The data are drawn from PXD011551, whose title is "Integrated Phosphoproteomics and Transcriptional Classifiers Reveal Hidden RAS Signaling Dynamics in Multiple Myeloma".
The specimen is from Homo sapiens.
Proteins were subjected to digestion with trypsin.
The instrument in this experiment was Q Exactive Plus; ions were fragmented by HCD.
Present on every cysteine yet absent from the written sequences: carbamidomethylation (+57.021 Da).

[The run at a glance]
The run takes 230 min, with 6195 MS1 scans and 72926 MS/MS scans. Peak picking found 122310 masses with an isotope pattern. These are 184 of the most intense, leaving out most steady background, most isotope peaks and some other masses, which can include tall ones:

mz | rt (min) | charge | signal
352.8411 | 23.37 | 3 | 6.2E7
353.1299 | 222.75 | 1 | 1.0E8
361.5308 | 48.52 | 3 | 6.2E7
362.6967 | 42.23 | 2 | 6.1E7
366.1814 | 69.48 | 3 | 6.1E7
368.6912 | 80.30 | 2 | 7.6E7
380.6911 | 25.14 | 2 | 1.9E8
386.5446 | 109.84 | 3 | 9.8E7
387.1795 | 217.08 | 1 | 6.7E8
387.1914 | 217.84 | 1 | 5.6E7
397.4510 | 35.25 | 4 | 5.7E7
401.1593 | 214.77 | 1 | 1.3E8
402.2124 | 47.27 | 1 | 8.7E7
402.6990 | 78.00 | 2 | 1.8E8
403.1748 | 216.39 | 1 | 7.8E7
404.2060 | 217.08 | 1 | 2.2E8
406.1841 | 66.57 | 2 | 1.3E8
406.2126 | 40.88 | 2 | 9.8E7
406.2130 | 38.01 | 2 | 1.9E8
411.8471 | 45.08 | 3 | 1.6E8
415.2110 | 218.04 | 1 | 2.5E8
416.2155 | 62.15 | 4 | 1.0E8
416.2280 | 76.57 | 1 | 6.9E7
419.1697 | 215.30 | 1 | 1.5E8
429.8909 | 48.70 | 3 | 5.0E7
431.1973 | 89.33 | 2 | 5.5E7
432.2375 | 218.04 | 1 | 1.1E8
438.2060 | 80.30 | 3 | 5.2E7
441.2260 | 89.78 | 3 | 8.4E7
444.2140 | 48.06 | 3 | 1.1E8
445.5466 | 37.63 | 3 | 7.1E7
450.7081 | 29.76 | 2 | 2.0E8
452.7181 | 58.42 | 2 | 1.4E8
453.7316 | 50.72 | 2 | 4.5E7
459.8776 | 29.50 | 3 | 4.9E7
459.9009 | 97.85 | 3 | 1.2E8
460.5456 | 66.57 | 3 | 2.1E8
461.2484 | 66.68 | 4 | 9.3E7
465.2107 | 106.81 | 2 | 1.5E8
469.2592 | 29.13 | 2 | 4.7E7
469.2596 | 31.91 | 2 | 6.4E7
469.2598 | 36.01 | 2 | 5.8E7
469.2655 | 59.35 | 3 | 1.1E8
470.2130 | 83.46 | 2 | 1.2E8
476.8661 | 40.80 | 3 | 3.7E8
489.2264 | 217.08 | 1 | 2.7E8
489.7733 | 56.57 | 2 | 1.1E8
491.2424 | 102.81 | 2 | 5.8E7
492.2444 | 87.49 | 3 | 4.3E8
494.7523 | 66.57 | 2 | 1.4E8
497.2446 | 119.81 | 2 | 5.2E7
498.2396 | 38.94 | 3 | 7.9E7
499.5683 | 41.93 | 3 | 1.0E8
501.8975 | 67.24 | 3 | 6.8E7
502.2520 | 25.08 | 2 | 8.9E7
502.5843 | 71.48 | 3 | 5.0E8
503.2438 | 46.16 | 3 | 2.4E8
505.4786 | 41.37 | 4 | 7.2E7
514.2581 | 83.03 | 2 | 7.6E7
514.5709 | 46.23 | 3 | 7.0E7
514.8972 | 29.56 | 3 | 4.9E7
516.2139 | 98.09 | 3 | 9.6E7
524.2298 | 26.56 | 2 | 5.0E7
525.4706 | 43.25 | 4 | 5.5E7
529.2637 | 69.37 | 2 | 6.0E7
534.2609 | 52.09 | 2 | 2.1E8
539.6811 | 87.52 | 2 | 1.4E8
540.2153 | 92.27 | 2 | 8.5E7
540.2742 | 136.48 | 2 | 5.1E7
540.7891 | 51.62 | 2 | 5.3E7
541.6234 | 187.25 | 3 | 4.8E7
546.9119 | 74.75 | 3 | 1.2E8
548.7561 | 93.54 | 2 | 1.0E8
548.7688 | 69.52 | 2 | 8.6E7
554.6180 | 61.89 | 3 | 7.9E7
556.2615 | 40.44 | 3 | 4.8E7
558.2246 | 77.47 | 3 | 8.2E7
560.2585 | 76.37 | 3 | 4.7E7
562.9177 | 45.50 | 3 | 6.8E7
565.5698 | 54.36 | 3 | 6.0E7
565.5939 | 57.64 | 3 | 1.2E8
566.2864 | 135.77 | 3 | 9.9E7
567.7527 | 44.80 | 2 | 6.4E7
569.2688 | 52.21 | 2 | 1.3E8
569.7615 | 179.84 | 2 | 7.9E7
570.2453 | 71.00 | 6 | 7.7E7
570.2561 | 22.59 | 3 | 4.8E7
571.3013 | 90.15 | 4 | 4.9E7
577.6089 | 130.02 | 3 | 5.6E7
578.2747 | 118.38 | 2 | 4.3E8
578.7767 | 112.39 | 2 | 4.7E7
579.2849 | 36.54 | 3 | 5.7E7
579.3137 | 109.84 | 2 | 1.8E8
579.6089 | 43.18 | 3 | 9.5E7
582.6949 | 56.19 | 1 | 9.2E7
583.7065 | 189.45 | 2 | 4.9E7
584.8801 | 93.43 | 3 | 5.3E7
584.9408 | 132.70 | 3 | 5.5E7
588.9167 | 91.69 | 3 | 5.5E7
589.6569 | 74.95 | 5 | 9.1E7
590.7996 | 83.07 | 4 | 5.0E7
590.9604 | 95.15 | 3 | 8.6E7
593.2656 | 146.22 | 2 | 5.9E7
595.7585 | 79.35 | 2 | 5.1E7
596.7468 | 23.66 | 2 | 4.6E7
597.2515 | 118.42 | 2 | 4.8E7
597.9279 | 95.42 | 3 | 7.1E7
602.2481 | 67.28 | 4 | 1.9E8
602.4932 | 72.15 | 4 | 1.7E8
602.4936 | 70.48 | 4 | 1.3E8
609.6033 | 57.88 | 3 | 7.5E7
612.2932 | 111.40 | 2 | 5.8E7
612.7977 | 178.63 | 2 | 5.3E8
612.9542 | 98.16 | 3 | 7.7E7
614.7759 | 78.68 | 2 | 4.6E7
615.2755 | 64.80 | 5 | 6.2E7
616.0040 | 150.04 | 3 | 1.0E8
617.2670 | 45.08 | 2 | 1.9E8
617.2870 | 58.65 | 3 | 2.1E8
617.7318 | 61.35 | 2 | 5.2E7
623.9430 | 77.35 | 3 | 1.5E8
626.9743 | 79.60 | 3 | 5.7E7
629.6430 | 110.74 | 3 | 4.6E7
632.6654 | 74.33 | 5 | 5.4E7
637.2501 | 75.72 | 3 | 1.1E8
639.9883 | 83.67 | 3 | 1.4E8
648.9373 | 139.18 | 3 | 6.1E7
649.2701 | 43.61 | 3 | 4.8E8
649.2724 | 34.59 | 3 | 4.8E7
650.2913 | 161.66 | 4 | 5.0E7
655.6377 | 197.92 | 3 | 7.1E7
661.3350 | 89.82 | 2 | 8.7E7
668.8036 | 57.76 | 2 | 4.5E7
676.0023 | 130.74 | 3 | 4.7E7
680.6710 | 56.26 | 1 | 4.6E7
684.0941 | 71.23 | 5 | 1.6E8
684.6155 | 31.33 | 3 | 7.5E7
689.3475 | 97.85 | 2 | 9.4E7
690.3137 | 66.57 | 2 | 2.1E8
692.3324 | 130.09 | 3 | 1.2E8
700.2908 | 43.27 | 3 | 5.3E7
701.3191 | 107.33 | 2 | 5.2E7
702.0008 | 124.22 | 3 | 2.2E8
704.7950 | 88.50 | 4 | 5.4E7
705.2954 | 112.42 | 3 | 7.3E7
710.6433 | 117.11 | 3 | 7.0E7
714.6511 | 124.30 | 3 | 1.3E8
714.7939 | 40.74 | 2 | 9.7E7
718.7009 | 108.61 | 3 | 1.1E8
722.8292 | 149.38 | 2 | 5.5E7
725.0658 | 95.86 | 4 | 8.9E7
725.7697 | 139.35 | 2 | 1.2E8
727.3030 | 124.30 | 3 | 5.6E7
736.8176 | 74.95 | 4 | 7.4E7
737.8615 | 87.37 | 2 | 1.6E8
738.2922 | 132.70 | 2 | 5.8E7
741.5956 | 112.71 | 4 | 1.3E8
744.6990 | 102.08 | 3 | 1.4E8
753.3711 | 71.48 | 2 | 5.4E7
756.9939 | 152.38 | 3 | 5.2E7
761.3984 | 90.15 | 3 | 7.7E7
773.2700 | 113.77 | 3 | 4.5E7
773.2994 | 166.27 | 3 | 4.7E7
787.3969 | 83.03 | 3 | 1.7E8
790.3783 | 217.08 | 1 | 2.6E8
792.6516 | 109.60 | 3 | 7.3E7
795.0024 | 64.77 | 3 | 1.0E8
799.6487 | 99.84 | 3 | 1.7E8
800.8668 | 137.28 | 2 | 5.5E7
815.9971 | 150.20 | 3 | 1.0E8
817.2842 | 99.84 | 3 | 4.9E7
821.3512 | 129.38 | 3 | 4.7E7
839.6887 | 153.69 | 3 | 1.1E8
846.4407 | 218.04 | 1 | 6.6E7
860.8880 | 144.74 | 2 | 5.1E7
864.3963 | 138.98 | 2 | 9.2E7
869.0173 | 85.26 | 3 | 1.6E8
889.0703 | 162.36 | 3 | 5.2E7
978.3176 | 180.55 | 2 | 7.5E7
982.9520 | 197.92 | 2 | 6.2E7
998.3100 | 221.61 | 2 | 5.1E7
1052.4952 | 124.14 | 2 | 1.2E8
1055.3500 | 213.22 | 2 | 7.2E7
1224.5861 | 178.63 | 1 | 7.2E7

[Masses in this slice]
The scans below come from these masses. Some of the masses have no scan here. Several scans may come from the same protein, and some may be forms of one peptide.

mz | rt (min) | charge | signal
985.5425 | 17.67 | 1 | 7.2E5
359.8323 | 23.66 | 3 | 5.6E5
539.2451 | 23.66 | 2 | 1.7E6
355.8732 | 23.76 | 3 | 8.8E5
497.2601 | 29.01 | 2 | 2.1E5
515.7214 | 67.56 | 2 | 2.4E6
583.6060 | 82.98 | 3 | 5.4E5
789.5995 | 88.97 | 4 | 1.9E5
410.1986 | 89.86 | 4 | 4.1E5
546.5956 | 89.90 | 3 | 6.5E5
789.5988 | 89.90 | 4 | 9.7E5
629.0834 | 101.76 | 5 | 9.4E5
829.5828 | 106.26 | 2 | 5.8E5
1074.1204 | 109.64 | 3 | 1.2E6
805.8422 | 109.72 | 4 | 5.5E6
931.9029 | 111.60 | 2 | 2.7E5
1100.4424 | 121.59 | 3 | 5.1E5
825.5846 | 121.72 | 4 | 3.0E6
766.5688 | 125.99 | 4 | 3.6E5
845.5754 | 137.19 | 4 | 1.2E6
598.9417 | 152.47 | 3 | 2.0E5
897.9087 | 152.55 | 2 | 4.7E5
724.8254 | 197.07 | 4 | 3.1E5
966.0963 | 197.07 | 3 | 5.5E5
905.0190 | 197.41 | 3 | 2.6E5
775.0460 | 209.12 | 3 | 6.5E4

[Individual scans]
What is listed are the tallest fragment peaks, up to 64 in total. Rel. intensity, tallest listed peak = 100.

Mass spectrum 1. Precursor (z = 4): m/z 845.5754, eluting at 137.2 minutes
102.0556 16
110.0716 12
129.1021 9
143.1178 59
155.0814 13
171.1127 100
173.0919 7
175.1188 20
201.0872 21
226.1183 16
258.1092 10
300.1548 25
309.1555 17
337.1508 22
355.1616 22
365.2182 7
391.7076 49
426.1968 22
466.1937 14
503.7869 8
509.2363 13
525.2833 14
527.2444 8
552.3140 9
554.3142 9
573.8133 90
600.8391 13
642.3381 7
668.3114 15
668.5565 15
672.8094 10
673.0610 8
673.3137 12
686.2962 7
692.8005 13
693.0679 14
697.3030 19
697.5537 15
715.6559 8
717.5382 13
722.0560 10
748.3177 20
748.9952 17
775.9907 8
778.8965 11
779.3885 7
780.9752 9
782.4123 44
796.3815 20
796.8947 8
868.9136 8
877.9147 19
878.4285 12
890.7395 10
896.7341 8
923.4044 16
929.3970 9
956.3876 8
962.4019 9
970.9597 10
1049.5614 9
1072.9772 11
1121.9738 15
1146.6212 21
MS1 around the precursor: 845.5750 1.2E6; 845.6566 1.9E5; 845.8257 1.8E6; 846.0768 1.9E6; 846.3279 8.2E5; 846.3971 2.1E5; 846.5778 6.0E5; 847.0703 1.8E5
Sequences that fit:
1. VAEPGAEAT(+79.97)S(+79.97)S(+79.97)TGEES(+79.97)GSEHPPAVPMHNKR (25%)
2. VAEPGAEATS(+79.97)S(+79.97)T(+79.97)GEES(+79.97)GSEHPPAVPMHNKR (25%)
3. VAEPGAEAT(+79.97)S(+79.97)ST(+79.97)GEES(+79.97)GSEHPPAVPMHNKR (15%)
4. VAEPGAEAT(+79.97)SS(+79.97)T(+79.97)GEES(+79.97)GSEHPPAVPMHNKR (10%)
5. another sequence or form (25%)
The fragments leave the site open.
Ions assigned, taking the likeliest candidate:
102.0556 → immonium E
110.0716 → immonium H
143.1178 → a2
155.0814 → int PG
171.1127 → b2
173.0919 → int AE-CO
175.1188 → y1
201.0872 → int AE
226.1183 → int PGA
258.1092 → int GAE
300.1548 → b3
355.1616 → int AEPG
365.2182 → int PPAV
391.7076 → y6²⁺
426.1968 → int PGAEA
525.2833 → y9²⁺
554.3142 → y4
573.8133 → y10²⁺
642.3381 → y11²⁺
778.8965 → y14²⁺
782.4123 → y6
877.9147 → y16-H3PO4²⁺
970.9597 → y18-H3PO4²⁺
1049.5614 → y9
1146.6212 → y10

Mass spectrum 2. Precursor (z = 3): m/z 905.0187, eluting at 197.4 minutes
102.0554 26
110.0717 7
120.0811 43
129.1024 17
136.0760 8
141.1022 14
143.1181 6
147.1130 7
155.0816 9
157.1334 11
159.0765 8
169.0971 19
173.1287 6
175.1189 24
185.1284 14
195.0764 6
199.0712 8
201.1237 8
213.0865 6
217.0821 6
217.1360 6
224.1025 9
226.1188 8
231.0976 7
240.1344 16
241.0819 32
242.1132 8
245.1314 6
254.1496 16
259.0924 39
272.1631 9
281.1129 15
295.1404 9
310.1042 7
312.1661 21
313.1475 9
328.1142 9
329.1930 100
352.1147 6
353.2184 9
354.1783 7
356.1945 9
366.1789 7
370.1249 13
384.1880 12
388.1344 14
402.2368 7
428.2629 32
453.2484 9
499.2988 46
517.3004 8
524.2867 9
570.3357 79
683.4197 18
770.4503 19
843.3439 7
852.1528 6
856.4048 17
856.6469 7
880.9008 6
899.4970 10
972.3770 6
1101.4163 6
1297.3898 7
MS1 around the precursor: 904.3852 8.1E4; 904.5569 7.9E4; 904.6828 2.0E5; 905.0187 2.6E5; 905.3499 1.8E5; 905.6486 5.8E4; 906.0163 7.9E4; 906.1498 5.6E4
Sequences that fit:
1. IMEET(+79.97)S(+79.97)GMEEEEEEESIAAVPGR picked at isotope +1 (90%)
Ions assigned:
102.0554 → immonium E
175.1189 → y1
217.1360 → a2
245.1314 → b2
254.1496 → int VPG
312.1661 → y3-NH3
329.1930 → y3
370.1249 → int EEE-H2O
388.1344 → int EEE
428.2629 → y4
499.2988 → y5
570.3357 → y6
683.4197 → y7
770.4503 → y8
899.4970 → y9

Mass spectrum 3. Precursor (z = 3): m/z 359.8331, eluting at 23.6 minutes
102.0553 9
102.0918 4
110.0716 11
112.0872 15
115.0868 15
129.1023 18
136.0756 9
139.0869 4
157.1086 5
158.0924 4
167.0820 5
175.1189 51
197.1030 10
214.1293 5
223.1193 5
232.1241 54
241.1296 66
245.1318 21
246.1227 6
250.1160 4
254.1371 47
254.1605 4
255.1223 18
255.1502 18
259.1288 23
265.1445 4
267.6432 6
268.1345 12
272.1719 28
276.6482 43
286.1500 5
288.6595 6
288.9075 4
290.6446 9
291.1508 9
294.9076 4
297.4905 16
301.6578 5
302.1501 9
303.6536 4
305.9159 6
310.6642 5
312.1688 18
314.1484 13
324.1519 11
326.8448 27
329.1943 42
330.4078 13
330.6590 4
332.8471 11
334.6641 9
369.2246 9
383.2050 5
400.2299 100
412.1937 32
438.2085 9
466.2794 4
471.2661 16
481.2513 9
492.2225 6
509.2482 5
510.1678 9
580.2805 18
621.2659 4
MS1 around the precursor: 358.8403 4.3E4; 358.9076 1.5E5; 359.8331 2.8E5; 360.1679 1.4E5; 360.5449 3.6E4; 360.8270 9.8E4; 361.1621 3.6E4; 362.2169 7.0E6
Sequences that fit:
1. GRES(+79.97)PAAGPR (99%)
Ions assigned:
102.0553 → immonium E
112.0872 → immonium R-NH3
157.1086 → y1-H2O
158.0924 → y1-NH3
175.1189 → y1
197.1030 → b2-NH3
214.1293 → b2
254.1605 → y2-H2O
272.1719 → y2
290.6446 → b6-H3PO4²⁺
312.1688 → y3-NH3
329.1943 → y3
383.2050 → y4-NH3
400.2299 → y4
412.1937 → b4-H3PO4
471.2661 → y5
509.2482 → b5-H3PO4
510.1678 → b4
580.2805 → b6-H3PO4

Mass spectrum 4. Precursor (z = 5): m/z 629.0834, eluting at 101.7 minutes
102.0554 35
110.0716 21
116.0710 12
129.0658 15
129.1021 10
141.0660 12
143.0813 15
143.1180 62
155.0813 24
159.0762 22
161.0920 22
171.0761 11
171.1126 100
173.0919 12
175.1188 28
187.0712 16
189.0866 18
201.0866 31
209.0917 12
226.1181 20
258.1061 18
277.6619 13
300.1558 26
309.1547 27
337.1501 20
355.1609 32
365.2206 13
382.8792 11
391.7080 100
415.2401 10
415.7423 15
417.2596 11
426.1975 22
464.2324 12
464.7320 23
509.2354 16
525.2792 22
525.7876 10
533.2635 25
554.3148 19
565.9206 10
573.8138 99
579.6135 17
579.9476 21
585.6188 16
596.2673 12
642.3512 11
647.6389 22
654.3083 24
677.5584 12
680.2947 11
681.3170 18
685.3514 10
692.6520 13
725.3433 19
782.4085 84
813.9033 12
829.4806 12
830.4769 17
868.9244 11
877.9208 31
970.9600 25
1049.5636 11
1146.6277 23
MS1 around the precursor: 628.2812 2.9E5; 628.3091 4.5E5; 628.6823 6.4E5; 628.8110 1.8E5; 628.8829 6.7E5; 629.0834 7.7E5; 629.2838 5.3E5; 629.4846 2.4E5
Sequences that fit:
1. VAEPGAEATSSTGEES(+79.97)GSEHPPAVPMHNKR picked at isotope +2 (60%)
2. VAEPGAEATSSTGEESGS(+79.97)EHPPAVPMHNKR picked at isotope +2 (25%)
3. another sequence or form (15%)
The fragments leave the site open.
Ions assigned, taking the likeliest candidate:
102.0554 → immonium E
110.0716 → immonium H
129.0658 → int GA
141.0660 → int TG-H2O
143.1180 → a2
155.0813 → int PG
159.0762 → int TG
161.0920 → int TS-CO
171.0761 → int TS-H2O
171.1126 → b2
173.0919 → int AT
175.1188 → y1
187.0712 → int GE
189.0866 → int TS
201.0866 → int AE
226.1181 → int PGA
258.1061 → int GAE
277.6619 → y4²⁺
300.1558 → b3
355.1609 → int AEPG
365.2206 → int PPAV
382.8792 → y10³⁺
391.7080 → y6²⁺
417.2596 → y3
426.1975 → int PGAEA
525.2792 → y9²⁺
554.3148 → y4
573.8138 → y10²⁺
642.3512 → y11²⁺
654.3083 → b7
680.2947 → y18³⁺
685.3514 → y5
725.3433 → b8
782.4085 → y6
877.9208 → y16-H3PO4²⁺
970.9600 → y18-H3PO4²⁺
1049.5636 → y9
1146.6277 → y10

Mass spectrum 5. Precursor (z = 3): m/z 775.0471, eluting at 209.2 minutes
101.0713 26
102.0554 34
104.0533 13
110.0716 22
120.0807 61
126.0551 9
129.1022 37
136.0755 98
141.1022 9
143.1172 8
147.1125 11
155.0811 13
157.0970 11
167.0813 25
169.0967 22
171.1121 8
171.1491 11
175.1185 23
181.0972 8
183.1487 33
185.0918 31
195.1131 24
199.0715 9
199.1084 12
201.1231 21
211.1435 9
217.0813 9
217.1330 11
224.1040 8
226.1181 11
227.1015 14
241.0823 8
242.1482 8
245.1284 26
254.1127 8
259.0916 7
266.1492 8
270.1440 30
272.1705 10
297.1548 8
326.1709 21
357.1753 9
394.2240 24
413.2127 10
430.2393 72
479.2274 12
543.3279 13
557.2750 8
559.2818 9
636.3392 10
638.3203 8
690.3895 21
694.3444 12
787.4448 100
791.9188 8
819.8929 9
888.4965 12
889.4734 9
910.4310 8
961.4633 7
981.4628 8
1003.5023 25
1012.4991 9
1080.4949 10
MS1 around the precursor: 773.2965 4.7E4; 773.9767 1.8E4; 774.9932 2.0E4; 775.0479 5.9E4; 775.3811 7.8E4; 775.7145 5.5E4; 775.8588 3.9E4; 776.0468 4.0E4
Sequences that fit:
1. SSLSSLS(+79.97)PPSSPLDTPFLPASR (35%)
2. SSLSSLSPPSS(+79.97)PLDTPFLPASR (20%)
3. SSLSSLSPPS(+79.97)SPLDTPFLPASR (10%)
4. S(+79.97)SLSSLSPPSSPLDTPFLPASR (5%)
5. another sequence or form (30%)
The fragments leave the site open.
Ions assigned, taking the likeliest candidate:
120.0807 → immonium F
175.1185 → y1
245.1284 → y2-NH3
270.1440 → b3-H2O
272.1705 → y5²⁺
326.1709 → int PLD
357.1753 → b4-H2O
394.2240 → y7²⁺
413.2127 → y4-NH3
430.2393 → y4
543.3279 → y5
690.3895 → y6
787.4448 → y7
888.4965 → y8
1003.5023 → y9
1012.4991 → b11-H3PO4

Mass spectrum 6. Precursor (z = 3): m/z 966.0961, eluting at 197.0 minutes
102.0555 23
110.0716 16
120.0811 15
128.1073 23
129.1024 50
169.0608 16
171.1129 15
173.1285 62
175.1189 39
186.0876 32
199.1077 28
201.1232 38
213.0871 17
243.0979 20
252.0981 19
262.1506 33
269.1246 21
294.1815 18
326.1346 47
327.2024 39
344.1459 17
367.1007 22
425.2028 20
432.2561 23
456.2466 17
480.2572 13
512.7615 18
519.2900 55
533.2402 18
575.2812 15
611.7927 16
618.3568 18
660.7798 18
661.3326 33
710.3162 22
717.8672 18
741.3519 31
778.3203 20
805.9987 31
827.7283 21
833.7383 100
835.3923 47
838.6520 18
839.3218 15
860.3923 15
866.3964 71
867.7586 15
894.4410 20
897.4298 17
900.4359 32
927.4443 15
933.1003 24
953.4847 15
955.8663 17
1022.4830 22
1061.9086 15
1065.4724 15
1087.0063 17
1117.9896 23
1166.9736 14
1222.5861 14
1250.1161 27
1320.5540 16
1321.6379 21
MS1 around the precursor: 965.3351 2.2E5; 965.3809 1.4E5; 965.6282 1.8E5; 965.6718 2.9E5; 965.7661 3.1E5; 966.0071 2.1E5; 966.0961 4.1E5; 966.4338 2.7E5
Sequences that fit:
1. VTPTKESYTEEIVS(+79.97)EAES(+79.97)HVSGISR picked at isotope +1 (90%)
Ions assigned:
102.0555 → immonium E
110.0716 → immonium H
173.1285 → a2
175.1189 → y1
201.1232 → b2
262.1506 → y2
327.2024 → int PTK
432.2561 → y4
456.2466 → int PTKE
512.7615 → y10-H3PO4²⁺
519.2900 → y5
618.3568 → y6
660.7798 → y12-H3PO4²⁺
710.3162 → y13-H3PO4²⁺
933.1003 → precursor-H3PO4³⁺
953.4847 → y9-H3PO4
1320.5540 → y12-H3PO4

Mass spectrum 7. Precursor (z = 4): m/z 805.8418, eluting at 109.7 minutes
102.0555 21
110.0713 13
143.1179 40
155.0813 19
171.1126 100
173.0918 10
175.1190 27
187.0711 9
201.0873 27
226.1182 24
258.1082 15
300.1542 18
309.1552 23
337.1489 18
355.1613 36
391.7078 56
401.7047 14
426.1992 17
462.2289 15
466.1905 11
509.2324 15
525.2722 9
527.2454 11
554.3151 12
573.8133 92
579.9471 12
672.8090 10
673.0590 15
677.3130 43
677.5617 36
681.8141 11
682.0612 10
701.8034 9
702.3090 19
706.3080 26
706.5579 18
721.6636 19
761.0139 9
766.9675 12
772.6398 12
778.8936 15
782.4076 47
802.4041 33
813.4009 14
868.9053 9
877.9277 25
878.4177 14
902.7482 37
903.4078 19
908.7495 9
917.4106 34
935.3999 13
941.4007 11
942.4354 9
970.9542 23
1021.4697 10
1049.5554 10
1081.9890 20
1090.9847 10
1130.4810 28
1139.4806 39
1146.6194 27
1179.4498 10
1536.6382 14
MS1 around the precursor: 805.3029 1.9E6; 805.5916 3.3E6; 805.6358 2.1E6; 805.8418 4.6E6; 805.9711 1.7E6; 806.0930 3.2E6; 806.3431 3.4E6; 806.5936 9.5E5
Sequences that fit:
1. VAEPGAEATS(+79.97)STGEES(+79.97)GSEHPPAVPMHNKR picked at isotope +1 (30%)
2. VAEPGAEATSS(+79.97)TGEES(+79.97)GSEHPPAVPMHNKR picked at isotope +1 (30%)
3. VAEPGAEAT(+79.97)SSTGEES(+79.97)GSEHPPAVPMHNKR picked at isotope +1 (20%)
4. another sequence or form (20%)
The fragments leave the site open.
Ions assigned, taking the likeliest candidate:
102.0555 → immonium E
110.0713 → immonium H
143.1179 → a2
171.1126 → b2
175.1190 → y1
226.1182 → int PGA
258.1082 → int GAE
300.1542 → b3
355.1613 → int AEPG
391.7078 → y6²⁺
426.1992 → int PGAEA
527.2454 → int PGAEAT
554.3151 → y4
573.8133 → y10²⁺
778.8936 → y14²⁺
782.4076 → y6
813.4009 → y15-H3PO4²⁺
877.9277 → y16-H3PO4²⁺
942.4354 → y17-H3PO4²⁺
970.9542 → y18-H3PO4²⁺
1021.4697 → y19-H3PO4²⁺
1146.6194 → y10

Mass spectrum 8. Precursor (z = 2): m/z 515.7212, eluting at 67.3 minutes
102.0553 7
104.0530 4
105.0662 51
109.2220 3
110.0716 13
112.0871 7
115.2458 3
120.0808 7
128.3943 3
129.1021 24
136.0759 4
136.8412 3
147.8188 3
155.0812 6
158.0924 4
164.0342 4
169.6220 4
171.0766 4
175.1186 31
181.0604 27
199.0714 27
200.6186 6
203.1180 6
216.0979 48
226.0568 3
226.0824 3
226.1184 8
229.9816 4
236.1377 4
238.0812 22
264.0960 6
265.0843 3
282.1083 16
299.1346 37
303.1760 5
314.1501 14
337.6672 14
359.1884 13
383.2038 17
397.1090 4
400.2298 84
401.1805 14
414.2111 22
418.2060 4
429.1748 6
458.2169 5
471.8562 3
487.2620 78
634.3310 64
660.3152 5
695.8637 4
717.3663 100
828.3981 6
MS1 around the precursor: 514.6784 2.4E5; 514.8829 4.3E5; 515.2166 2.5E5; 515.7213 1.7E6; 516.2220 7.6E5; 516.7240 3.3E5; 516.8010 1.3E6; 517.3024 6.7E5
Sequences that fit:
1. SQT(+79.97)FSPGAR (99%)
Ions assigned:
112.0871 → immonium R-NH3
120.0808 → immonium F
155.0812 → int PG
158.0924 → y1-NH3
175.1186 → y1
199.0714 → b2-NH3
200.6186 → y4²⁺
216.0979 → b2
226.1184 → int PGA
299.1346 → b3-H3PO4
303.1760 → y3
359.1884 → y7-H3PO4²⁺
383.2038 → y4-NH3
397.1090 → b3
400.2298 → y4
487.2620 → y5
634.3310 → y6
717.3663 → y7-H3PO4

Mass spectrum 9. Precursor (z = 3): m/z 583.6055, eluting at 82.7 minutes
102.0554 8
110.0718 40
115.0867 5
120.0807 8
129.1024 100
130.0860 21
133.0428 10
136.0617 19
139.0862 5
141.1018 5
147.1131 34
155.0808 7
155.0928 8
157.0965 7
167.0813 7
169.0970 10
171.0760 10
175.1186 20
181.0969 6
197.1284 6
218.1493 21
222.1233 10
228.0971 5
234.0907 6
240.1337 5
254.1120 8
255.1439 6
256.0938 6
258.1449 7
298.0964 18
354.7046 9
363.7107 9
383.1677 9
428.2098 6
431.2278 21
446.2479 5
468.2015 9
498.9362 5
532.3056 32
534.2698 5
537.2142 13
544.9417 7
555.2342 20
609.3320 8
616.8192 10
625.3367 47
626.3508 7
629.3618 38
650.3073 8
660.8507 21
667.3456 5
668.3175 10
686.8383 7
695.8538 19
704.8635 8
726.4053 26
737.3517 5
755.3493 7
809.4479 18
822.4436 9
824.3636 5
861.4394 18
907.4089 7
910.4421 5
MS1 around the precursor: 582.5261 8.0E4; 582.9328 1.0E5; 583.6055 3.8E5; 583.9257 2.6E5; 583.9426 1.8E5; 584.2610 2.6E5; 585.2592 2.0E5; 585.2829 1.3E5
Sequences that fit:
1. HCGLSLSST(+79.97)PPGKEAK (90%)
2. HCGLSLSS(+79.97)TPPGKEAK (10%)
The fragments leave the site open.
Ions assigned, taking the likeliest candidate:
102.0554 → immonium E
110.0718 → immonium H
129.1024 → y1-H2O
130.0860 → y1-NH3
133.0428 → immonium C(cam)
147.1131 → y1
155.0808 → int PG
218.1493 → y2
258.1449 → y5-NH3²⁺
298.0964 → b2
354.7046 → y7-H2O²⁺
363.7107 → y7²⁺
468.2015 → b4
532.3056 → y5
555.2342 → b5
629.3618 → y6
650.3073 → b6-H2O
668.3175 → b6
755.3493 → b7
809.4479 → y8-H3PO4
824.3636 → b8-H2O

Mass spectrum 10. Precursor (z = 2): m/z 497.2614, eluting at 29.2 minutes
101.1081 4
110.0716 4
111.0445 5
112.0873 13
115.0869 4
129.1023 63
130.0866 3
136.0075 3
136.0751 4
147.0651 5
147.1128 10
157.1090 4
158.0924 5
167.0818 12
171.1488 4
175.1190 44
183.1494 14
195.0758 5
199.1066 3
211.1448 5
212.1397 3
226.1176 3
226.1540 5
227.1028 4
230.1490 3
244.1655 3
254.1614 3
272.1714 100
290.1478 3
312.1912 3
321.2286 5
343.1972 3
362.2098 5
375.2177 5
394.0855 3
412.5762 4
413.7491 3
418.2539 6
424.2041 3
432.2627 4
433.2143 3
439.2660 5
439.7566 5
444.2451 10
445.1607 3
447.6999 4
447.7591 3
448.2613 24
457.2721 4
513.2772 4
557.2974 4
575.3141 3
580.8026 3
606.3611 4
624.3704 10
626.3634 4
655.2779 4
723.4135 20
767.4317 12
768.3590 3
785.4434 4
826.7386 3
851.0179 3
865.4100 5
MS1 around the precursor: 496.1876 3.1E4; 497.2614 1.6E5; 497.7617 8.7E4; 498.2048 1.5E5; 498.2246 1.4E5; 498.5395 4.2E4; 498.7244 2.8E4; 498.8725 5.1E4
Sequences that fit:
1. KPLTTT(+79.97)PR (70%)
2. KPLT(+79.97)TTPR (20%)
3. KPLTT(+79.97)TPR (10%)
The fragments leave the site open.
Ions assigned, taking the likeliest candidate:
101.1081 → a1
112.0873 → immonium R-NH3
157.1090 → y1-H2O
158.0924 → y1-NH3
175.1190 → y1
226.1540 → b2
254.1614 → y2-H2O
272.1714 → y2
312.1912 → int PLT
321.2286 → b3-H2O
424.2041 → y7-H2O²⁺
433.2143 → y7²⁺
557.2974 → y5-H3PO4
624.3704 → b6-H3PO4
655.2779 → y5
767.4317 → y7-H3PO4
768.3590 → y6
865.4100 → y7

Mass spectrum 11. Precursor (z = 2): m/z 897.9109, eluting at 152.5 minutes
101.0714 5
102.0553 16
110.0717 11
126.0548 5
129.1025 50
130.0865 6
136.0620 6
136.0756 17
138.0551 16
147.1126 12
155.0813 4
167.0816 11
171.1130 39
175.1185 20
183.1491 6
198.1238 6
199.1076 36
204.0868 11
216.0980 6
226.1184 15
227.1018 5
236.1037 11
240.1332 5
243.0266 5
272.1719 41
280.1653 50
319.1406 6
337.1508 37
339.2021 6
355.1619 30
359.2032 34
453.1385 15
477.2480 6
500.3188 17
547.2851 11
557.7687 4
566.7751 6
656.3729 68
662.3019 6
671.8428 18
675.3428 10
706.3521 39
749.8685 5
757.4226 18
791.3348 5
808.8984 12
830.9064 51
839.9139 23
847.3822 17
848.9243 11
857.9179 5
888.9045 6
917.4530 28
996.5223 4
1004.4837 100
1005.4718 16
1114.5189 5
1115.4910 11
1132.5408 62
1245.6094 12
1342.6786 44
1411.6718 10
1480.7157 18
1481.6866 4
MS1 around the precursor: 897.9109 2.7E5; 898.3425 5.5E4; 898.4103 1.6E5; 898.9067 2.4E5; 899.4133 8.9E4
Sequences that fit:
1. TPSS(+79.97)PLQSCTPSLSPR (95%)
Ions assigned:
101.0714 → immonium Q
171.1130 → a2
175.1185 → y1
199.1076 → b2
216.0980 → int QS
272.1719 → y2
339.2021 → int PLQ
355.1619 → b4-H3PO4
359.2032 → y3
453.1385 → b4
557.7687 → y10-H2O²⁺
566.7751 → y10²⁺
656.3729 → y6
671.8428 → y12²⁺
706.3521 → y13-H3PO4²⁺
749.8685 → y14-H3PO4²⁺
757.4226 → y7
791.3348 → b7
847.3822 → y15²⁺
848.9243 → precursor-H3PO4²⁺
888.9045 → precursor-H2O²⁺
917.4530 → y8
1004.4837 → y9
1132.5408 → y10
1342.6786 → y12

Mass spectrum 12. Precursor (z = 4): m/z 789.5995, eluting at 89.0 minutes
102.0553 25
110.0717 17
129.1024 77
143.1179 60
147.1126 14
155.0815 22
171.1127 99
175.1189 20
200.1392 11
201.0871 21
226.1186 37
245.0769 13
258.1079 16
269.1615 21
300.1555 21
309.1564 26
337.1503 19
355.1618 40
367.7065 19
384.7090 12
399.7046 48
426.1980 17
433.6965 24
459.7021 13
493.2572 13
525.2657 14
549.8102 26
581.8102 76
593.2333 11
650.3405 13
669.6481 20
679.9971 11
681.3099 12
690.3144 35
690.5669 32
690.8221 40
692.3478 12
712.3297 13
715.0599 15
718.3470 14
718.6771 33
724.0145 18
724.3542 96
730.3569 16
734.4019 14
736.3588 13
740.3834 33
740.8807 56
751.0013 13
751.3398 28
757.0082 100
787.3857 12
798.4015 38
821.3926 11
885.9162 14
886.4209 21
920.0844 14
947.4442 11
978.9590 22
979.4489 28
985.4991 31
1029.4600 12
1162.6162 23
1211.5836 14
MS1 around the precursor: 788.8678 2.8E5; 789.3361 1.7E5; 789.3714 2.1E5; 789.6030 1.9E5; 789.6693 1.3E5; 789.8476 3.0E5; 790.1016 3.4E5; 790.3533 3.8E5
Sequences that fit:
1. VAEPGAEATSSTGEES(+79.97)GSEHPPAVPM(+15.99)HNKR (65%)
2. VAEPGAEATSSTGEESGS(+79.97)EHPPAVPM(+15.99)HNKR (25%)
The fragments leave the site open.
Ions assigned, taking the likeliest candidate:
102.0553 → immonium E
110.0717 → immonium H
143.1179 → a2
171.1127 → b2
175.1189 → y1
226.1186 → int PGA
258.1079 → int GAE
300.1555 → b3
355.1618 → int AEPG
367.7065 → y6-CH4SO²⁺
399.7046 → y6²⁺
426.1980 → int PGAEA
525.2657 → b6
549.8102 → y10-CH4SO²⁺
581.8102 → y10²⁺
650.3405 → y11²⁺
734.4019 → y6-CH4SO
798.4015 → y6
821.3926 → y15-H3PO4²⁺
885.9162 → y16-H3PO4²⁺
886.4209 → y16-H3PO4²⁺ 13C
978.9590 → y18-H3PO4²⁺
1162.6162 → y10

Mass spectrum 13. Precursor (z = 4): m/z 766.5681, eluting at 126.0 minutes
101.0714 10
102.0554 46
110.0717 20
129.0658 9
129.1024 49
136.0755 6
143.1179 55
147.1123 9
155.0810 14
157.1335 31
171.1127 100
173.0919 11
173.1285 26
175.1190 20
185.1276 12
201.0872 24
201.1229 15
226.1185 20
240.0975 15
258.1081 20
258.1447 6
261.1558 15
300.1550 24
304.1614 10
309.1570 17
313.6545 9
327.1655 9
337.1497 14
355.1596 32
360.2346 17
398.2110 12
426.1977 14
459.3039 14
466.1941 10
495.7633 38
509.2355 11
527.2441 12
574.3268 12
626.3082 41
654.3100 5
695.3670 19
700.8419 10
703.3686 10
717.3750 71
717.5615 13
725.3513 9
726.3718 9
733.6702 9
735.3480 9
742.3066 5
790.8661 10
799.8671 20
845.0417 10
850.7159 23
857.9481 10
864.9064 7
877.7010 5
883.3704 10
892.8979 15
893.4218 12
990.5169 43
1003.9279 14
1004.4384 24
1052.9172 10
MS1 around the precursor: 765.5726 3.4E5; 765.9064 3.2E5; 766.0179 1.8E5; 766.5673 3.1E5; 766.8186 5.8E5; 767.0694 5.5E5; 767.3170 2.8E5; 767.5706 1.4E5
Sequences that fit:
1. VAEPGAEATS(+79.97)STGEES(+79.97)GSEHPPAVPMHNK (30%)
2. VAEPGAEATSS(+79.97)TGEES(+79.97)GSEHPPAVPMHNK (25%)
3. VAEPGAEAT(+79.97)SSTGEES(+79.97)GSEHPPAVPMHNK (15%)
4. VAEPGAEATSST(+79.97)GEES(+79.97)GSEHPPAVPMHNK (10%)
5. another sequence or form (20%)
The fragments leave the site open.
Ions assigned, taking the likeliest candidate:
102.0554 → immonium E
110.0717 → immonium H
129.1024 → y1-H2O
143.1179 → a2
147.1123 → y1
171.1127 → b2
226.1185 → int PGA
240.0975 → int GAE-H2O
258.1081 → int GAE
261.1558 → y2
300.1550 → b3
313.6545 → y5²⁺
355.1596 → int AEPG
398.2110 → y3
426.1977 → int PGAEA
495.7633 → y9²⁺
527.2441 → int PGAEAT
626.3082 → y5
654.3100 → b7
700.8419 → y13²⁺
725.3513 → b8
735.3480 → y14-H3PO4²⁺
799.8671 → y15-H3PO4²⁺
892.8979 → y17-H3PO4²⁺
990.5169 → y9

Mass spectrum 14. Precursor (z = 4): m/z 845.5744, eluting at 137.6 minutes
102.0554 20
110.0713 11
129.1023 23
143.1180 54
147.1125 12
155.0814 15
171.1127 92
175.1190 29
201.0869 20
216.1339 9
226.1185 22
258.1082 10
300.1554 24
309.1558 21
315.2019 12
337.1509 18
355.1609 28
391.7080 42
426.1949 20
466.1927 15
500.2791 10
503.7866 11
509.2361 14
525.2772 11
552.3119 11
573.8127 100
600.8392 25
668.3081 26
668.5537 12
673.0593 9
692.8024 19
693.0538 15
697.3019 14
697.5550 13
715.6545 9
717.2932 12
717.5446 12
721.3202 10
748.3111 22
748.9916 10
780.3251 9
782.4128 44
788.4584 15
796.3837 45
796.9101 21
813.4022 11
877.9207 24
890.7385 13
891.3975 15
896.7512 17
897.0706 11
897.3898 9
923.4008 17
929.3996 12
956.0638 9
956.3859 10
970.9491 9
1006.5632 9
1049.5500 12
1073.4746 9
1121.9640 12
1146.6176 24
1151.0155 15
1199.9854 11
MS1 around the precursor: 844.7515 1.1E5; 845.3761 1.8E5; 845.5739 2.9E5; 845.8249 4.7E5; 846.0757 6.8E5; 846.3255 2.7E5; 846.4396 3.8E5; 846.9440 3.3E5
Sequences that fit:
1. VAEPGAEAT(+79.97)S(+79.97)S(+79.97)TGEES(+79.97)GSEHPPAVPMHNKR (15%)
2. VAEPGAEATS(+79.97)S(+79.97)T(+79.97)GEES(+79.97)GSEHPPAVPMHNKR (15%)
3. VAEPGAEAT(+79.97)S(+79.97)S(+79.97)TGEESGS(+79.97)EHPPAVPMHNKR (15%)
4. VAEPGAEATS(+79.97)S(+79.97)T(+79.97)GEESGS(+79.97)EHPPAVPMHNKR (10%)
5. another sequence or form (45%)
The fragments leave the site open.
Ions assigned, taking the likeliest candidate:
102.0554 → immonium E
110.0713 → immonium H
143.1180 → a2
171.1127 → b2
175.1190 → y1
226.1185 → int PGA
258.1082 → int GAE
300.1554 → b3
355.1609 → int AEPG
391.7080 → y6²⁺
426.1949 → int PGAEA
573.8127 → y10²⁺
782.4128 → y6
813.4022 → y15-H3PO4²⁺
877.9207 → y16-H3PO4²⁺
970.9491 → y18-H3PO4²⁺
1146.6176 → y10

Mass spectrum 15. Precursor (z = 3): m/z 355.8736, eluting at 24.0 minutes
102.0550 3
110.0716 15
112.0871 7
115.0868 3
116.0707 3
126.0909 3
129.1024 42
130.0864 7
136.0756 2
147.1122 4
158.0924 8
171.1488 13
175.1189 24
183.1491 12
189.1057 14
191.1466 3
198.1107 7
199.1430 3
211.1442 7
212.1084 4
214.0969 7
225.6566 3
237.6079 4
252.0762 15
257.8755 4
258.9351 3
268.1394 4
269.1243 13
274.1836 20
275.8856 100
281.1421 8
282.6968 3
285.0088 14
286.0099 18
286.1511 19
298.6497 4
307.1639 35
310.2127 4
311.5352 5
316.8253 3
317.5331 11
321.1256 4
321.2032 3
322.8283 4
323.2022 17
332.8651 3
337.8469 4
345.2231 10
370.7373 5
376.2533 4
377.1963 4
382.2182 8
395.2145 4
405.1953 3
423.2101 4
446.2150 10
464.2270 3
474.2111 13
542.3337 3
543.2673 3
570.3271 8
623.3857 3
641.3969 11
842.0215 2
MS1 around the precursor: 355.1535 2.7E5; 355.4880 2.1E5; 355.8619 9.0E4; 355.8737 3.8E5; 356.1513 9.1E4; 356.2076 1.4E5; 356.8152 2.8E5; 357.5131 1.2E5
Sequences that fit:
1. REHARLQR (30%)
2. another sequence or form (70%)
Ions assigned:
102.0550 → immonium E
110.0716 → immonium H
112.0871 → immonium R-NH3
158.0924 → y1-NH3
175.1189 → y1
212.1084 → b3²⁺
268.1394 → b2-H2O
269.1243 → b2-NH3
286.1511 → b2
382.2182 → b6²⁺
395.2145 → a3
405.1953 → b3-H2O
423.2101 → b3

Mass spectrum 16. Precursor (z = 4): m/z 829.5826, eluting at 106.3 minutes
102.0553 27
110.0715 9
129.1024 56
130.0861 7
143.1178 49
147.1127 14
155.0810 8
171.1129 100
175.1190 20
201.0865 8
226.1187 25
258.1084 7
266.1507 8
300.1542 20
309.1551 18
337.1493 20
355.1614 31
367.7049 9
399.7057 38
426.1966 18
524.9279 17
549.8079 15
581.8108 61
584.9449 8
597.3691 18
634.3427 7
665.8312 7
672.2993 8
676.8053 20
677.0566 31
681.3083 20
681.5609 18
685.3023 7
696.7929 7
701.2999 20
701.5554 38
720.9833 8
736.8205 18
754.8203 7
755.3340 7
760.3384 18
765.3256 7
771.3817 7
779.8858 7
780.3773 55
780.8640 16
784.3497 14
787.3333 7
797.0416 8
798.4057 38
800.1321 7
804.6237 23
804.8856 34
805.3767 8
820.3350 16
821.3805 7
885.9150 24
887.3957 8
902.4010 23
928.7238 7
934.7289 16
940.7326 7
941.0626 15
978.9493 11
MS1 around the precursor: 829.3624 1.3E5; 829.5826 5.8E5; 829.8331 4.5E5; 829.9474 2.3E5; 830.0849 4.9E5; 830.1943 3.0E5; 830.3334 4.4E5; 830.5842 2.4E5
Sequences that fit:
1. VAEPGAEATS(+79.97)S(+79.97)TGEES(+79.97)GSEHPPAVPM(+15.99)HNKR (15%)
2. VAEPGAEATS(+79.97)S(+79.97)TGEESGS(+79.97)EHPPAVPM(+15.99)HNKR (10%)
3. VAEPGAEAT(+79.97)S(+79.97)STGEES(+79.97)GSEHPPAVPM(+15.99)HNKR (10%)
4. VAEPGAEAT(+79.97)SS(+79.97)TGEES(+79.97)GSEHPPAVPM(+15.99)HNKR (10%)
5. another sequence or form (55%)
The fragments leave the site open.
Ions assigned, taking the likeliest candidate:
102.0553 → immonium E
110.0715 → immonium H
143.1178 → a2
171.1129 → b2
175.1190 → y1
226.1187 → int PGA
258.1084 → int GAE
266.1507 → int PPA
300.1542 → b3
355.1614 → int AEPG
367.7049 → y6-CH4SO²⁺
399.7057 → y6²⁺
426.1966 → int PGAEA
524.9279 → y14³⁺
549.8079 → y10-CH4SO²⁺
581.8108 → y10²⁺
798.4057 → y6
885.9150 → y16-H3PO4²⁺
978.9493 → y18-H3PO4²⁺

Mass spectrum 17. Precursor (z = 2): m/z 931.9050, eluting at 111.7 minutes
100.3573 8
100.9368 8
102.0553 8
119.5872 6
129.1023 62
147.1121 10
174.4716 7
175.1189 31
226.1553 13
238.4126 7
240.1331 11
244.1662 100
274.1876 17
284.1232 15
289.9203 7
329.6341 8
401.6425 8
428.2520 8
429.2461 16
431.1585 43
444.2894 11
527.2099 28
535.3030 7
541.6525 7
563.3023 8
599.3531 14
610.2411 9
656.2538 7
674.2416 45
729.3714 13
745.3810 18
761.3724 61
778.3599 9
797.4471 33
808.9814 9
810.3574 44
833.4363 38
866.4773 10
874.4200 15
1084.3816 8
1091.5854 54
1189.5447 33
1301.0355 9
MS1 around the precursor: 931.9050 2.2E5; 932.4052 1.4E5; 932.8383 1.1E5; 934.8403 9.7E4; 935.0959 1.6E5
Sequences that fit:
1. AGDPGEM(+15.99)PQS(+79.97)PTGLGQPK (99%)
Ions assigned:
102.0553 → immonium E
129.1023 → y1-H2O
147.1121 → y1
226.1553 → y2-H2O
244.1662 → y2
284.1232 → int PGE
429.2461 → y4
431.1585 → int PGEM(+15.99)
527.2099 → b6
599.3531 → y6
610.2411 → b7-CH4SO
674.2416 → b7
761.3724 → y15-H3PO4²⁺
778.3599 → y15-CH4SO²⁺
797.4471 → y8
810.3574 → y15²⁺
866.4773 → y9-H3PO4
1091.5854 → y11-H3PO4
1189.5447 → y11

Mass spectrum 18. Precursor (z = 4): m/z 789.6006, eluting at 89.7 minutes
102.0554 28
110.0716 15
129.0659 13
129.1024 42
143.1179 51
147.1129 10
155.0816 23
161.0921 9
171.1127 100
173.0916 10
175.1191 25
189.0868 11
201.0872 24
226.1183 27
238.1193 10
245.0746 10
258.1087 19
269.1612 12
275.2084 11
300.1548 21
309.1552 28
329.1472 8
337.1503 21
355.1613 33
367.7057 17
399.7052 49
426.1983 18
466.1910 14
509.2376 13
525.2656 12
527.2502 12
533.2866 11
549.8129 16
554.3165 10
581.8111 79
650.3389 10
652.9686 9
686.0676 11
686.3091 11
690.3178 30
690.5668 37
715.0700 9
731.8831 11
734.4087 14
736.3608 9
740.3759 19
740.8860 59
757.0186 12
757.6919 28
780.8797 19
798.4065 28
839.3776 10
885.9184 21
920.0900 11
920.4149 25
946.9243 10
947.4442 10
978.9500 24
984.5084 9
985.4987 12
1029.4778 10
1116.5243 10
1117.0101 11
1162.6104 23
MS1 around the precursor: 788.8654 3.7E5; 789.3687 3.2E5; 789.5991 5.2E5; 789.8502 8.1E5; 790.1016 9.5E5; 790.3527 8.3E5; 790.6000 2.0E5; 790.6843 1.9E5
Sequences that fit:
1. VAEPGAEATSSTGEES(+79.97)GSEHPPAVPM(+15.99)HNKR (60%)
2. VAEPGAEATSSTGEESGS(+79.97)EHPPAVPM(+15.99)HNKR (30%)
The fragments leave the site open.
Ions assigned, taking the likeliest candidate:
102.0554 → immonium E
110.0716 → immonium H
143.1179 → a2
171.1127 → b2
175.1191 → y1
226.1183 → int PGA
258.1087 → int GAE
300.1548 → b3
329.1472 → int GAEA
355.1613 → int AEPG
367.7057 → y6-CH4SO²⁺
399.7052 → y6²⁺
426.1983 → int PGAEA
525.2656 → b6
533.2866 → y9²⁺
549.8129 → y10-CH4SO²⁺
554.3165 → y4
581.8111 → y10²⁺
650.3389 → y11²⁺
734.4087 → y6-CH4SO
798.4065 → y6
885.9184 → y16-H3PO4²⁺
978.9500 → y18-H3PO4²⁺
1029.4778 → y19-H3PO4²⁺
1162.6104 → y10

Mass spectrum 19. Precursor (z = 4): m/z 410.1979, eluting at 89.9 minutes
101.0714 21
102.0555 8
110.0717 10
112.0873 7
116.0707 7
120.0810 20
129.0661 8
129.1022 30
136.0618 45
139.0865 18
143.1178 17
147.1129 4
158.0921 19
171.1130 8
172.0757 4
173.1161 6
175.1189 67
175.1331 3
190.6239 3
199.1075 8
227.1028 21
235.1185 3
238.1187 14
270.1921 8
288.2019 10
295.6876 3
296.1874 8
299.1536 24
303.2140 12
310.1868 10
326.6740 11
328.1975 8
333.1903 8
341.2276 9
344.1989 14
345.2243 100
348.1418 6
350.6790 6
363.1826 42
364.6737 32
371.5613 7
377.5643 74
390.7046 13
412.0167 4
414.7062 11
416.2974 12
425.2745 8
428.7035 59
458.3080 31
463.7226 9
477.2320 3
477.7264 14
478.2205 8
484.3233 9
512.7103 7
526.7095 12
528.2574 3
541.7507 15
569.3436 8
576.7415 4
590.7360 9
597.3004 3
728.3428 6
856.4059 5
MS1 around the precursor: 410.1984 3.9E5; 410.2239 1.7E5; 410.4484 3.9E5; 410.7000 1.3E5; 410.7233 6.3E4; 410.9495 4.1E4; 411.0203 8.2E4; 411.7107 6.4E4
Sequences that fit:
1. GAPHRHS(+79.97)MPELGLR (99%)
Ions assigned:
101.0714 → a2
102.0555 → immonium E
110.0717 → immonium H
112.0873 → immonium R-NH3
129.0661 → b2
143.1178 → int LG-CO
158.0921 → y1-NH3
171.1130 → int LG
173.1161 → y3²⁺
175.1189 → y1
199.1075 → int PE-CO
227.1028 → int PE
235.1185 → int PH
270.1921 → y2-H2O
288.2019 → y2
328.1975 → y3-NH3
345.2243 → y3
363.1826 → b4
428.7035 → b8-H3PO4²⁺
458.3080 → y4
477.2320 → b9-H3PO4²⁺
541.7507 → b10-H3PO4²⁺
569.3436 → y5-H2O
590.7360 → b10²⁺
856.4059 → b8-H3PO4

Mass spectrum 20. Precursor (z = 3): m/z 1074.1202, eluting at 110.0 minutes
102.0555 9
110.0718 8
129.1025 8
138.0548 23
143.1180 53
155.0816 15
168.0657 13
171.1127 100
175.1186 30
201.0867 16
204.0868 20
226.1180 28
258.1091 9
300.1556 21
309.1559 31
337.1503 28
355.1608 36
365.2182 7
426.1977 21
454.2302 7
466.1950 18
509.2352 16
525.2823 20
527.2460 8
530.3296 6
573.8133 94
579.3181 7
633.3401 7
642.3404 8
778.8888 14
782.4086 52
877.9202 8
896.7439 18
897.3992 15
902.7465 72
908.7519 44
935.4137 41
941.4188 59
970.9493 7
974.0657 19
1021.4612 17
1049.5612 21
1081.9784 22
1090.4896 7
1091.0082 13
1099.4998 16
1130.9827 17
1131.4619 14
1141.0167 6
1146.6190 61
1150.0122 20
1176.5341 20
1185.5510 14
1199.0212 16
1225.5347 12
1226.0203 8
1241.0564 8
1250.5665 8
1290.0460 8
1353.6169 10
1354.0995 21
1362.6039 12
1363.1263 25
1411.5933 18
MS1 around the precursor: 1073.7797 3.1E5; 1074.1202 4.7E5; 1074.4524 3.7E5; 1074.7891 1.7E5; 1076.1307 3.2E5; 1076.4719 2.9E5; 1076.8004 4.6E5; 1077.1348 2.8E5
Sequences that fit:
1. VAEPGAEATSS(+79.97)TGEES(+79.97)GSEHPPAVPMHNKR picked at isotope +1 (30%)
2. VAEPGAEATS(+79.97)STGEES(+79.97)GSEHPPAVPMHNKR picked at isotope +1 (30%)
3. VAEPGAEAT(+79.97)SSTGEES(+79.97)GSEHPPAVPMHNKR picked at isotope +1 (15%)
4. another sequence or form (25%)
The fragments leave the site open.
Ions assigned, taking the likeliest candidate:
102.0555 → immonium E
110.0718 → immonium H
143.1180 → a2
171.1127 → b2
175.1186 → y1
226.1180 → int PGA
258.1091 → int GAE
300.1556 → b3
355.1608 → int AEPG
365.2182 → int PPAV
426.1977 → int PGAEA
454.2302 → b5
525.2823 → y9²⁺
527.2460 → int PGAEAT
573.8133 → y10²⁺
642.3404 → y11²⁺
778.8888 → y14²⁺
782.4086 → y6
877.9202 → y16-H3PO4²⁺
970.9493 → y18-H3PO4²⁺
974.0657 → y27³⁺
1049.5612 → y9
1146.6190 → y10
1199.0212 → y22-H3PO4²⁺

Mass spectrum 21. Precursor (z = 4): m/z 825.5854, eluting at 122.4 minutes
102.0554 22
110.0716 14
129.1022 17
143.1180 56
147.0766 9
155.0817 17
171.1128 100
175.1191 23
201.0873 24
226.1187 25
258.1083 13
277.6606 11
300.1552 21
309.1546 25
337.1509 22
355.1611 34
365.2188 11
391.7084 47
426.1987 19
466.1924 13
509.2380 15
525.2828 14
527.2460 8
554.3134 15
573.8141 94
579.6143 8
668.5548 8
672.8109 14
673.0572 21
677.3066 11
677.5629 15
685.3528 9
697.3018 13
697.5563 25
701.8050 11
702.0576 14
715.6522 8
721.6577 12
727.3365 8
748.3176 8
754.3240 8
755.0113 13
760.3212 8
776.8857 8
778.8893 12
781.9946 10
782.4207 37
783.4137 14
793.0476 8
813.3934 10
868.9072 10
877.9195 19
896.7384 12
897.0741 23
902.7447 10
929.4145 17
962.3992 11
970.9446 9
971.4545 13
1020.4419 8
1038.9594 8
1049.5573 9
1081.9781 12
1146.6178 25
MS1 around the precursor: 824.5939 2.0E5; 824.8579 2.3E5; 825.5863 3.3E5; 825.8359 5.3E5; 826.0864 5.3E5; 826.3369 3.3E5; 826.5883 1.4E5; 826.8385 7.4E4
Sequences that fit:
1. VAEPGAEATS(+79.97)S(+79.97)TGEES(+79.97)GSEHPPAVPMHNKR (25%)
2. VAEPGAEAT(+79.97)S(+79.97)STGEES(+79.97)GSEHPPAVPMHNKR (15%)
3. VAEPGAEATS(+79.97)ST(+79.97)GEES(+79.97)GSEHPPAVPMHNKR (15%)
4. VAEPGAEAT(+79.97)SS(+79.97)TGEES(+79.97)GSEHPPAVPMHNKR (10%)
5. another sequence or form (35%)
The fragments leave the site open.
Ions assigned, taking the likeliest candidate:
102.0554 → immonium E
110.0716 → immonium H
143.1180 → a2
155.0817 → int PG
171.1128 → b2
175.1191 → y1
201.0873 → int AE
226.1187 → int PGA
258.1083 → int GAE
277.6606 → y4²⁺
300.1552 → b3
355.1611 → int AEPG
365.2188 → int PPAV
391.7084 → y6²⁺
426.1987 → int PGAEA
525.2828 → y9²⁺
527.2460 → int PGAEAT
554.3134 → y4
573.8141 → y10²⁺
685.3528 → y5
778.8893 → y14²⁺
782.4207 → y6
813.3934 → y15-H3PO4²⁺
877.9195 → y16-H3PO4²⁺
970.9446 → y18-H3PO4²⁺
971.4545 → y18-H3PO4²⁺ 13C
1049.5573 → y9
1146.6178 → y10

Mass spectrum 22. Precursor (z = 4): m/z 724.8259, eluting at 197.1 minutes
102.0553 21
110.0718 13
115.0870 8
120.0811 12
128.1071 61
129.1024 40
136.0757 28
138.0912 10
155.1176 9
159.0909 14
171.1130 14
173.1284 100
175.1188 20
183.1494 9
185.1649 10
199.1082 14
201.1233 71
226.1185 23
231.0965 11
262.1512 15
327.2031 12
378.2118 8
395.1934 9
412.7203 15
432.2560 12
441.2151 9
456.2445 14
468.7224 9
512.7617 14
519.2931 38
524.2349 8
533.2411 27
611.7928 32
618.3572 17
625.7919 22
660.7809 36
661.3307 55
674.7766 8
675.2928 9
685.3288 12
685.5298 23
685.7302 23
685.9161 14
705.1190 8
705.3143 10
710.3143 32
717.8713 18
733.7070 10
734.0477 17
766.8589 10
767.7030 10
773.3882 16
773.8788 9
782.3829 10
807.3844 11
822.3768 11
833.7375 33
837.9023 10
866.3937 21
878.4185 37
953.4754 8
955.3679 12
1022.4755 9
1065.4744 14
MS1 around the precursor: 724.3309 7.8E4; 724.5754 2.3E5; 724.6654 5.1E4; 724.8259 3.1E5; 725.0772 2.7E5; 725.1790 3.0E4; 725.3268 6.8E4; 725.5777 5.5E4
Sequences that fit:
1. VTPTKESYTEEIVS(+79.97)EAES(+79.97)HVSGISR picked at isotope +1 (99%)
Ions assigned:
102.0553 → immonium E
110.0718 → immonium H
136.0757 → immonium Y
173.1284 → a2
175.1188 → y1
201.1233 → b2
262.1512 → y2
327.2031 → int PTK
378.2118 → y7²⁺
412.7203 → y8-H3PO4²⁺
432.2560 → y4
456.2445 → int PTKE
512.7617 → y10-H3PO4²⁺
519.2931 → y5
618.3572 → y6
660.7809 → y12-H3PO4²⁺
710.3143 → y13-H3PO4²⁺
766.8589 → y14-H3PO4²⁺
773.8788 → b14-H3PO4²⁺
953.4754 → y9-H3PO4

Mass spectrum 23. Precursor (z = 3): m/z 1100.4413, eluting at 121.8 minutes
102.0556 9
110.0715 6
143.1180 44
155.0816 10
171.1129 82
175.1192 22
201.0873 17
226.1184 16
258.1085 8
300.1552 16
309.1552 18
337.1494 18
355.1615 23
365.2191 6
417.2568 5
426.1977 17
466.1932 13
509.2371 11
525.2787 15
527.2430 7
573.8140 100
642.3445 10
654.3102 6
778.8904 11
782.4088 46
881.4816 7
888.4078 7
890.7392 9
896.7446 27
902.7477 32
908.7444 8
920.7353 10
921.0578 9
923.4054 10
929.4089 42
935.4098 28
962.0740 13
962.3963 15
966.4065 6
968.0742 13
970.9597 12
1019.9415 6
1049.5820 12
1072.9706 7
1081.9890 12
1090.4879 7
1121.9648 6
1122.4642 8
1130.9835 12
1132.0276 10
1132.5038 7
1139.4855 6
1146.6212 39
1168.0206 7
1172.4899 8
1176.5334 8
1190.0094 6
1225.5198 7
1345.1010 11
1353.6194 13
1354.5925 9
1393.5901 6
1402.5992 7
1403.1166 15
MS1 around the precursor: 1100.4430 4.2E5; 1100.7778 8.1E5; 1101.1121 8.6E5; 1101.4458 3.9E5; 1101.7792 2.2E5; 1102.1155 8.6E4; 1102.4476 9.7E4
Sequences that fit:
1. VAEPGAEAT(+79.97)S(+79.97)STGEES(+79.97)GSEHPPAVPMHNKR (20%)
2. VAEPGAEATS(+79.97)S(+79.97)TGEES(+79.97)GSEHPPAVPMHNKR (20%)
3. VAEPGAEATS(+79.97)ST(+79.97)GEES(+79.97)GSEHPPAVPMHNKR (10%)
4. VAEPGAEAT(+79.97)SS(+79.97)TGEES(+79.97)GSEHPPAVPMHNKR (10%)
5. another sequence or form (40%)
The fragments leave the site open.
Ions assigned, taking the likeliest candidate:
102.0556 → immonium E
110.0715 → immonium H
143.1180 → a2
155.0816 → int PG
171.1129 → b2
175.1192 → y1
201.0873 → int AE
226.1184 → int PGA
258.1085 → int GAE
300.1552 → b3
355.1615 → int AEPG
365.2191 → int PPAV
417.2568 → y3
426.1977 → int PGAEA
573.8140 → y10²⁺
642.3445 → y11²⁺
654.3102 → b7
778.8904 → y14²⁺
782.4088 → y6
881.4816 → y7
970.9597 → y18-H3PO4²⁺
1019.9415 → y18²⁺
1146.6212 → y10

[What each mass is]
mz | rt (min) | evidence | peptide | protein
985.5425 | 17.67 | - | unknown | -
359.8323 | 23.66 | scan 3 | GRES(+79.97)PAAGPR | BAZ2A
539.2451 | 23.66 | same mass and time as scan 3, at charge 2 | GRES(+79.97)PAAGPR | BAZ2A
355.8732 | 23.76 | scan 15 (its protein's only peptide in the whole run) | REHARLQR (only a guess) | CFAP73, if the peptide is right (rests on one peptide)
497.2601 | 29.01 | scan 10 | KPLTTT(+79.97)PR (site uncertain) | RRP1B
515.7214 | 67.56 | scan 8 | SQT(+79.97)FSPGAR | WWC3
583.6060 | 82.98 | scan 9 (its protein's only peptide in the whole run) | HCGLSLSST(+79.97)PPGKEAK (site uncertain) | CENPU (rests on one peptide)
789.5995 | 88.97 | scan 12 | VAEPGAEATSSTGEES(+79.97)GSEHPPAVPM(+15.99)HNKR (site uncertain) | RRP1B
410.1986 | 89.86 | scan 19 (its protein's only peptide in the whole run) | GAPHRHS(+79.97)MPELGLR | PRICKLE3 (rests on one peptide)
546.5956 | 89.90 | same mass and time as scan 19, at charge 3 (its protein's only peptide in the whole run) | GAPHRHS(+79.97)MPELGLR | PRICKLE3 (rests on one peptide)
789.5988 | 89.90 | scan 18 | VAEPGAEATSSTGEES(+79.97)GSEHPPAVPM(+15.99)HNKR (site uncertain) | RRP1B
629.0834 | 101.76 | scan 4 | VAEPGAEATSSTGEES(+79.97)GSEHPPAVPMHNKR picked at isotope +2 (site uncertain) | RRP1B
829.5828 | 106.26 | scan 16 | VAEPGAEATS(+79.97)S(+79.97)TGEES(+79.97)GSEHPPAVPM(+15.99)HNKR (only a guess) | RRP1B, if the peptide is right
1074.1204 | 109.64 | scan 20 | VAEPGAEATSS(+79.97)TGEES(+79.97)GSEHPPAVPMHNKR picked at isotope +1 (only a guess) | RRP1B, if the peptide is right
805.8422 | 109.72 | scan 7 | VAEPGAEATS(+79.97)STGEES(+79.97)GSEHPPAVPMHNKR picked at isotope +1 (only a guess) | RRP1B, if the peptide is right
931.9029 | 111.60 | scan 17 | AGDPGEM(+15.99)PQS(+79.97)PTGLGQPK | BAZ2A
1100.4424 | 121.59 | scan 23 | VAEPGAEAT(+79.97)S(+79.97)STGEES(+79.97)GSEHPPAVPMHNKR (only a guess) | RRP1B, if the peptide is right
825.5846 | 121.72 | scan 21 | VAEPGAEATS(+79.97)S(+79.97)TGEES(+79.97)GSEHPPAVPMHNKR (only a guess) | RRP1B, if the peptide is right
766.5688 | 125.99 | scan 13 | VAEPGAEATS(+79.97)STGEES(+79.97)GSEHPPAVPMHNK (only a guess) | RRP1B, if the peptide is right
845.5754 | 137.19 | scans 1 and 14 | VAEPGAEAT(+79.97)S(+79.97)S(+79.97)TGEES(+79.97)GSEHPPAVPMHNKR (only a guess) | RRP1B, if the peptide is right
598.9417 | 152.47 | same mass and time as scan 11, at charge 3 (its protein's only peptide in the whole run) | TPSS(+79.97)PLQSCTPSLSPR | ACD (rests on one peptide)
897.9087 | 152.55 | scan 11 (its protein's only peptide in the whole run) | TPSS(+79.97)PLQSCTPSLSPR | ACD (rests on one peptide)
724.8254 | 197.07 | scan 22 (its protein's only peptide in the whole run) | VTPTKESYTEEIVS(+79.97)EAES(+79.97)HVSGISR picked at isotope +1 | DNTTIP2 (rests on one peptide)
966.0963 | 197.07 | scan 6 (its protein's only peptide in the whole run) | VTPTKESYTEEIVS(+79.97)EAES(+79.97)HVSGISR picked at isotope +1 | DNTTIP2 (rests on one peptide)
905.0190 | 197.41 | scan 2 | IMEET(+79.97)S(+79.97)GMEEEEEEESIAAVPGR picked at isotope +1 | BAZ2A
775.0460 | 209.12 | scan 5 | SSLSSLS(+79.97)PPSSPLDTPFLPASR (only a guess) | WWC3, if the peptide is right

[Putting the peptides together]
- Scans 2, 3 and 17: 3 peptides of Bromodomain adjacent to zinc finger domain protein 2A (BAZ2A, Q9UIF9). These scans cover residues 1046-1068, 1388-1405 and 1767-1776 of its 1905 residues.
- Scans 4, 10, 12 and 18: 2 peptides of Ribosomal RNA processing protein 1 homolog B (RRP1B, Q14684). These scans cover residues 443-472 and 742-749 of its 758 residues. Scans 1, 7, 13, 14, 16, 20, 21 and 23 may belong here too.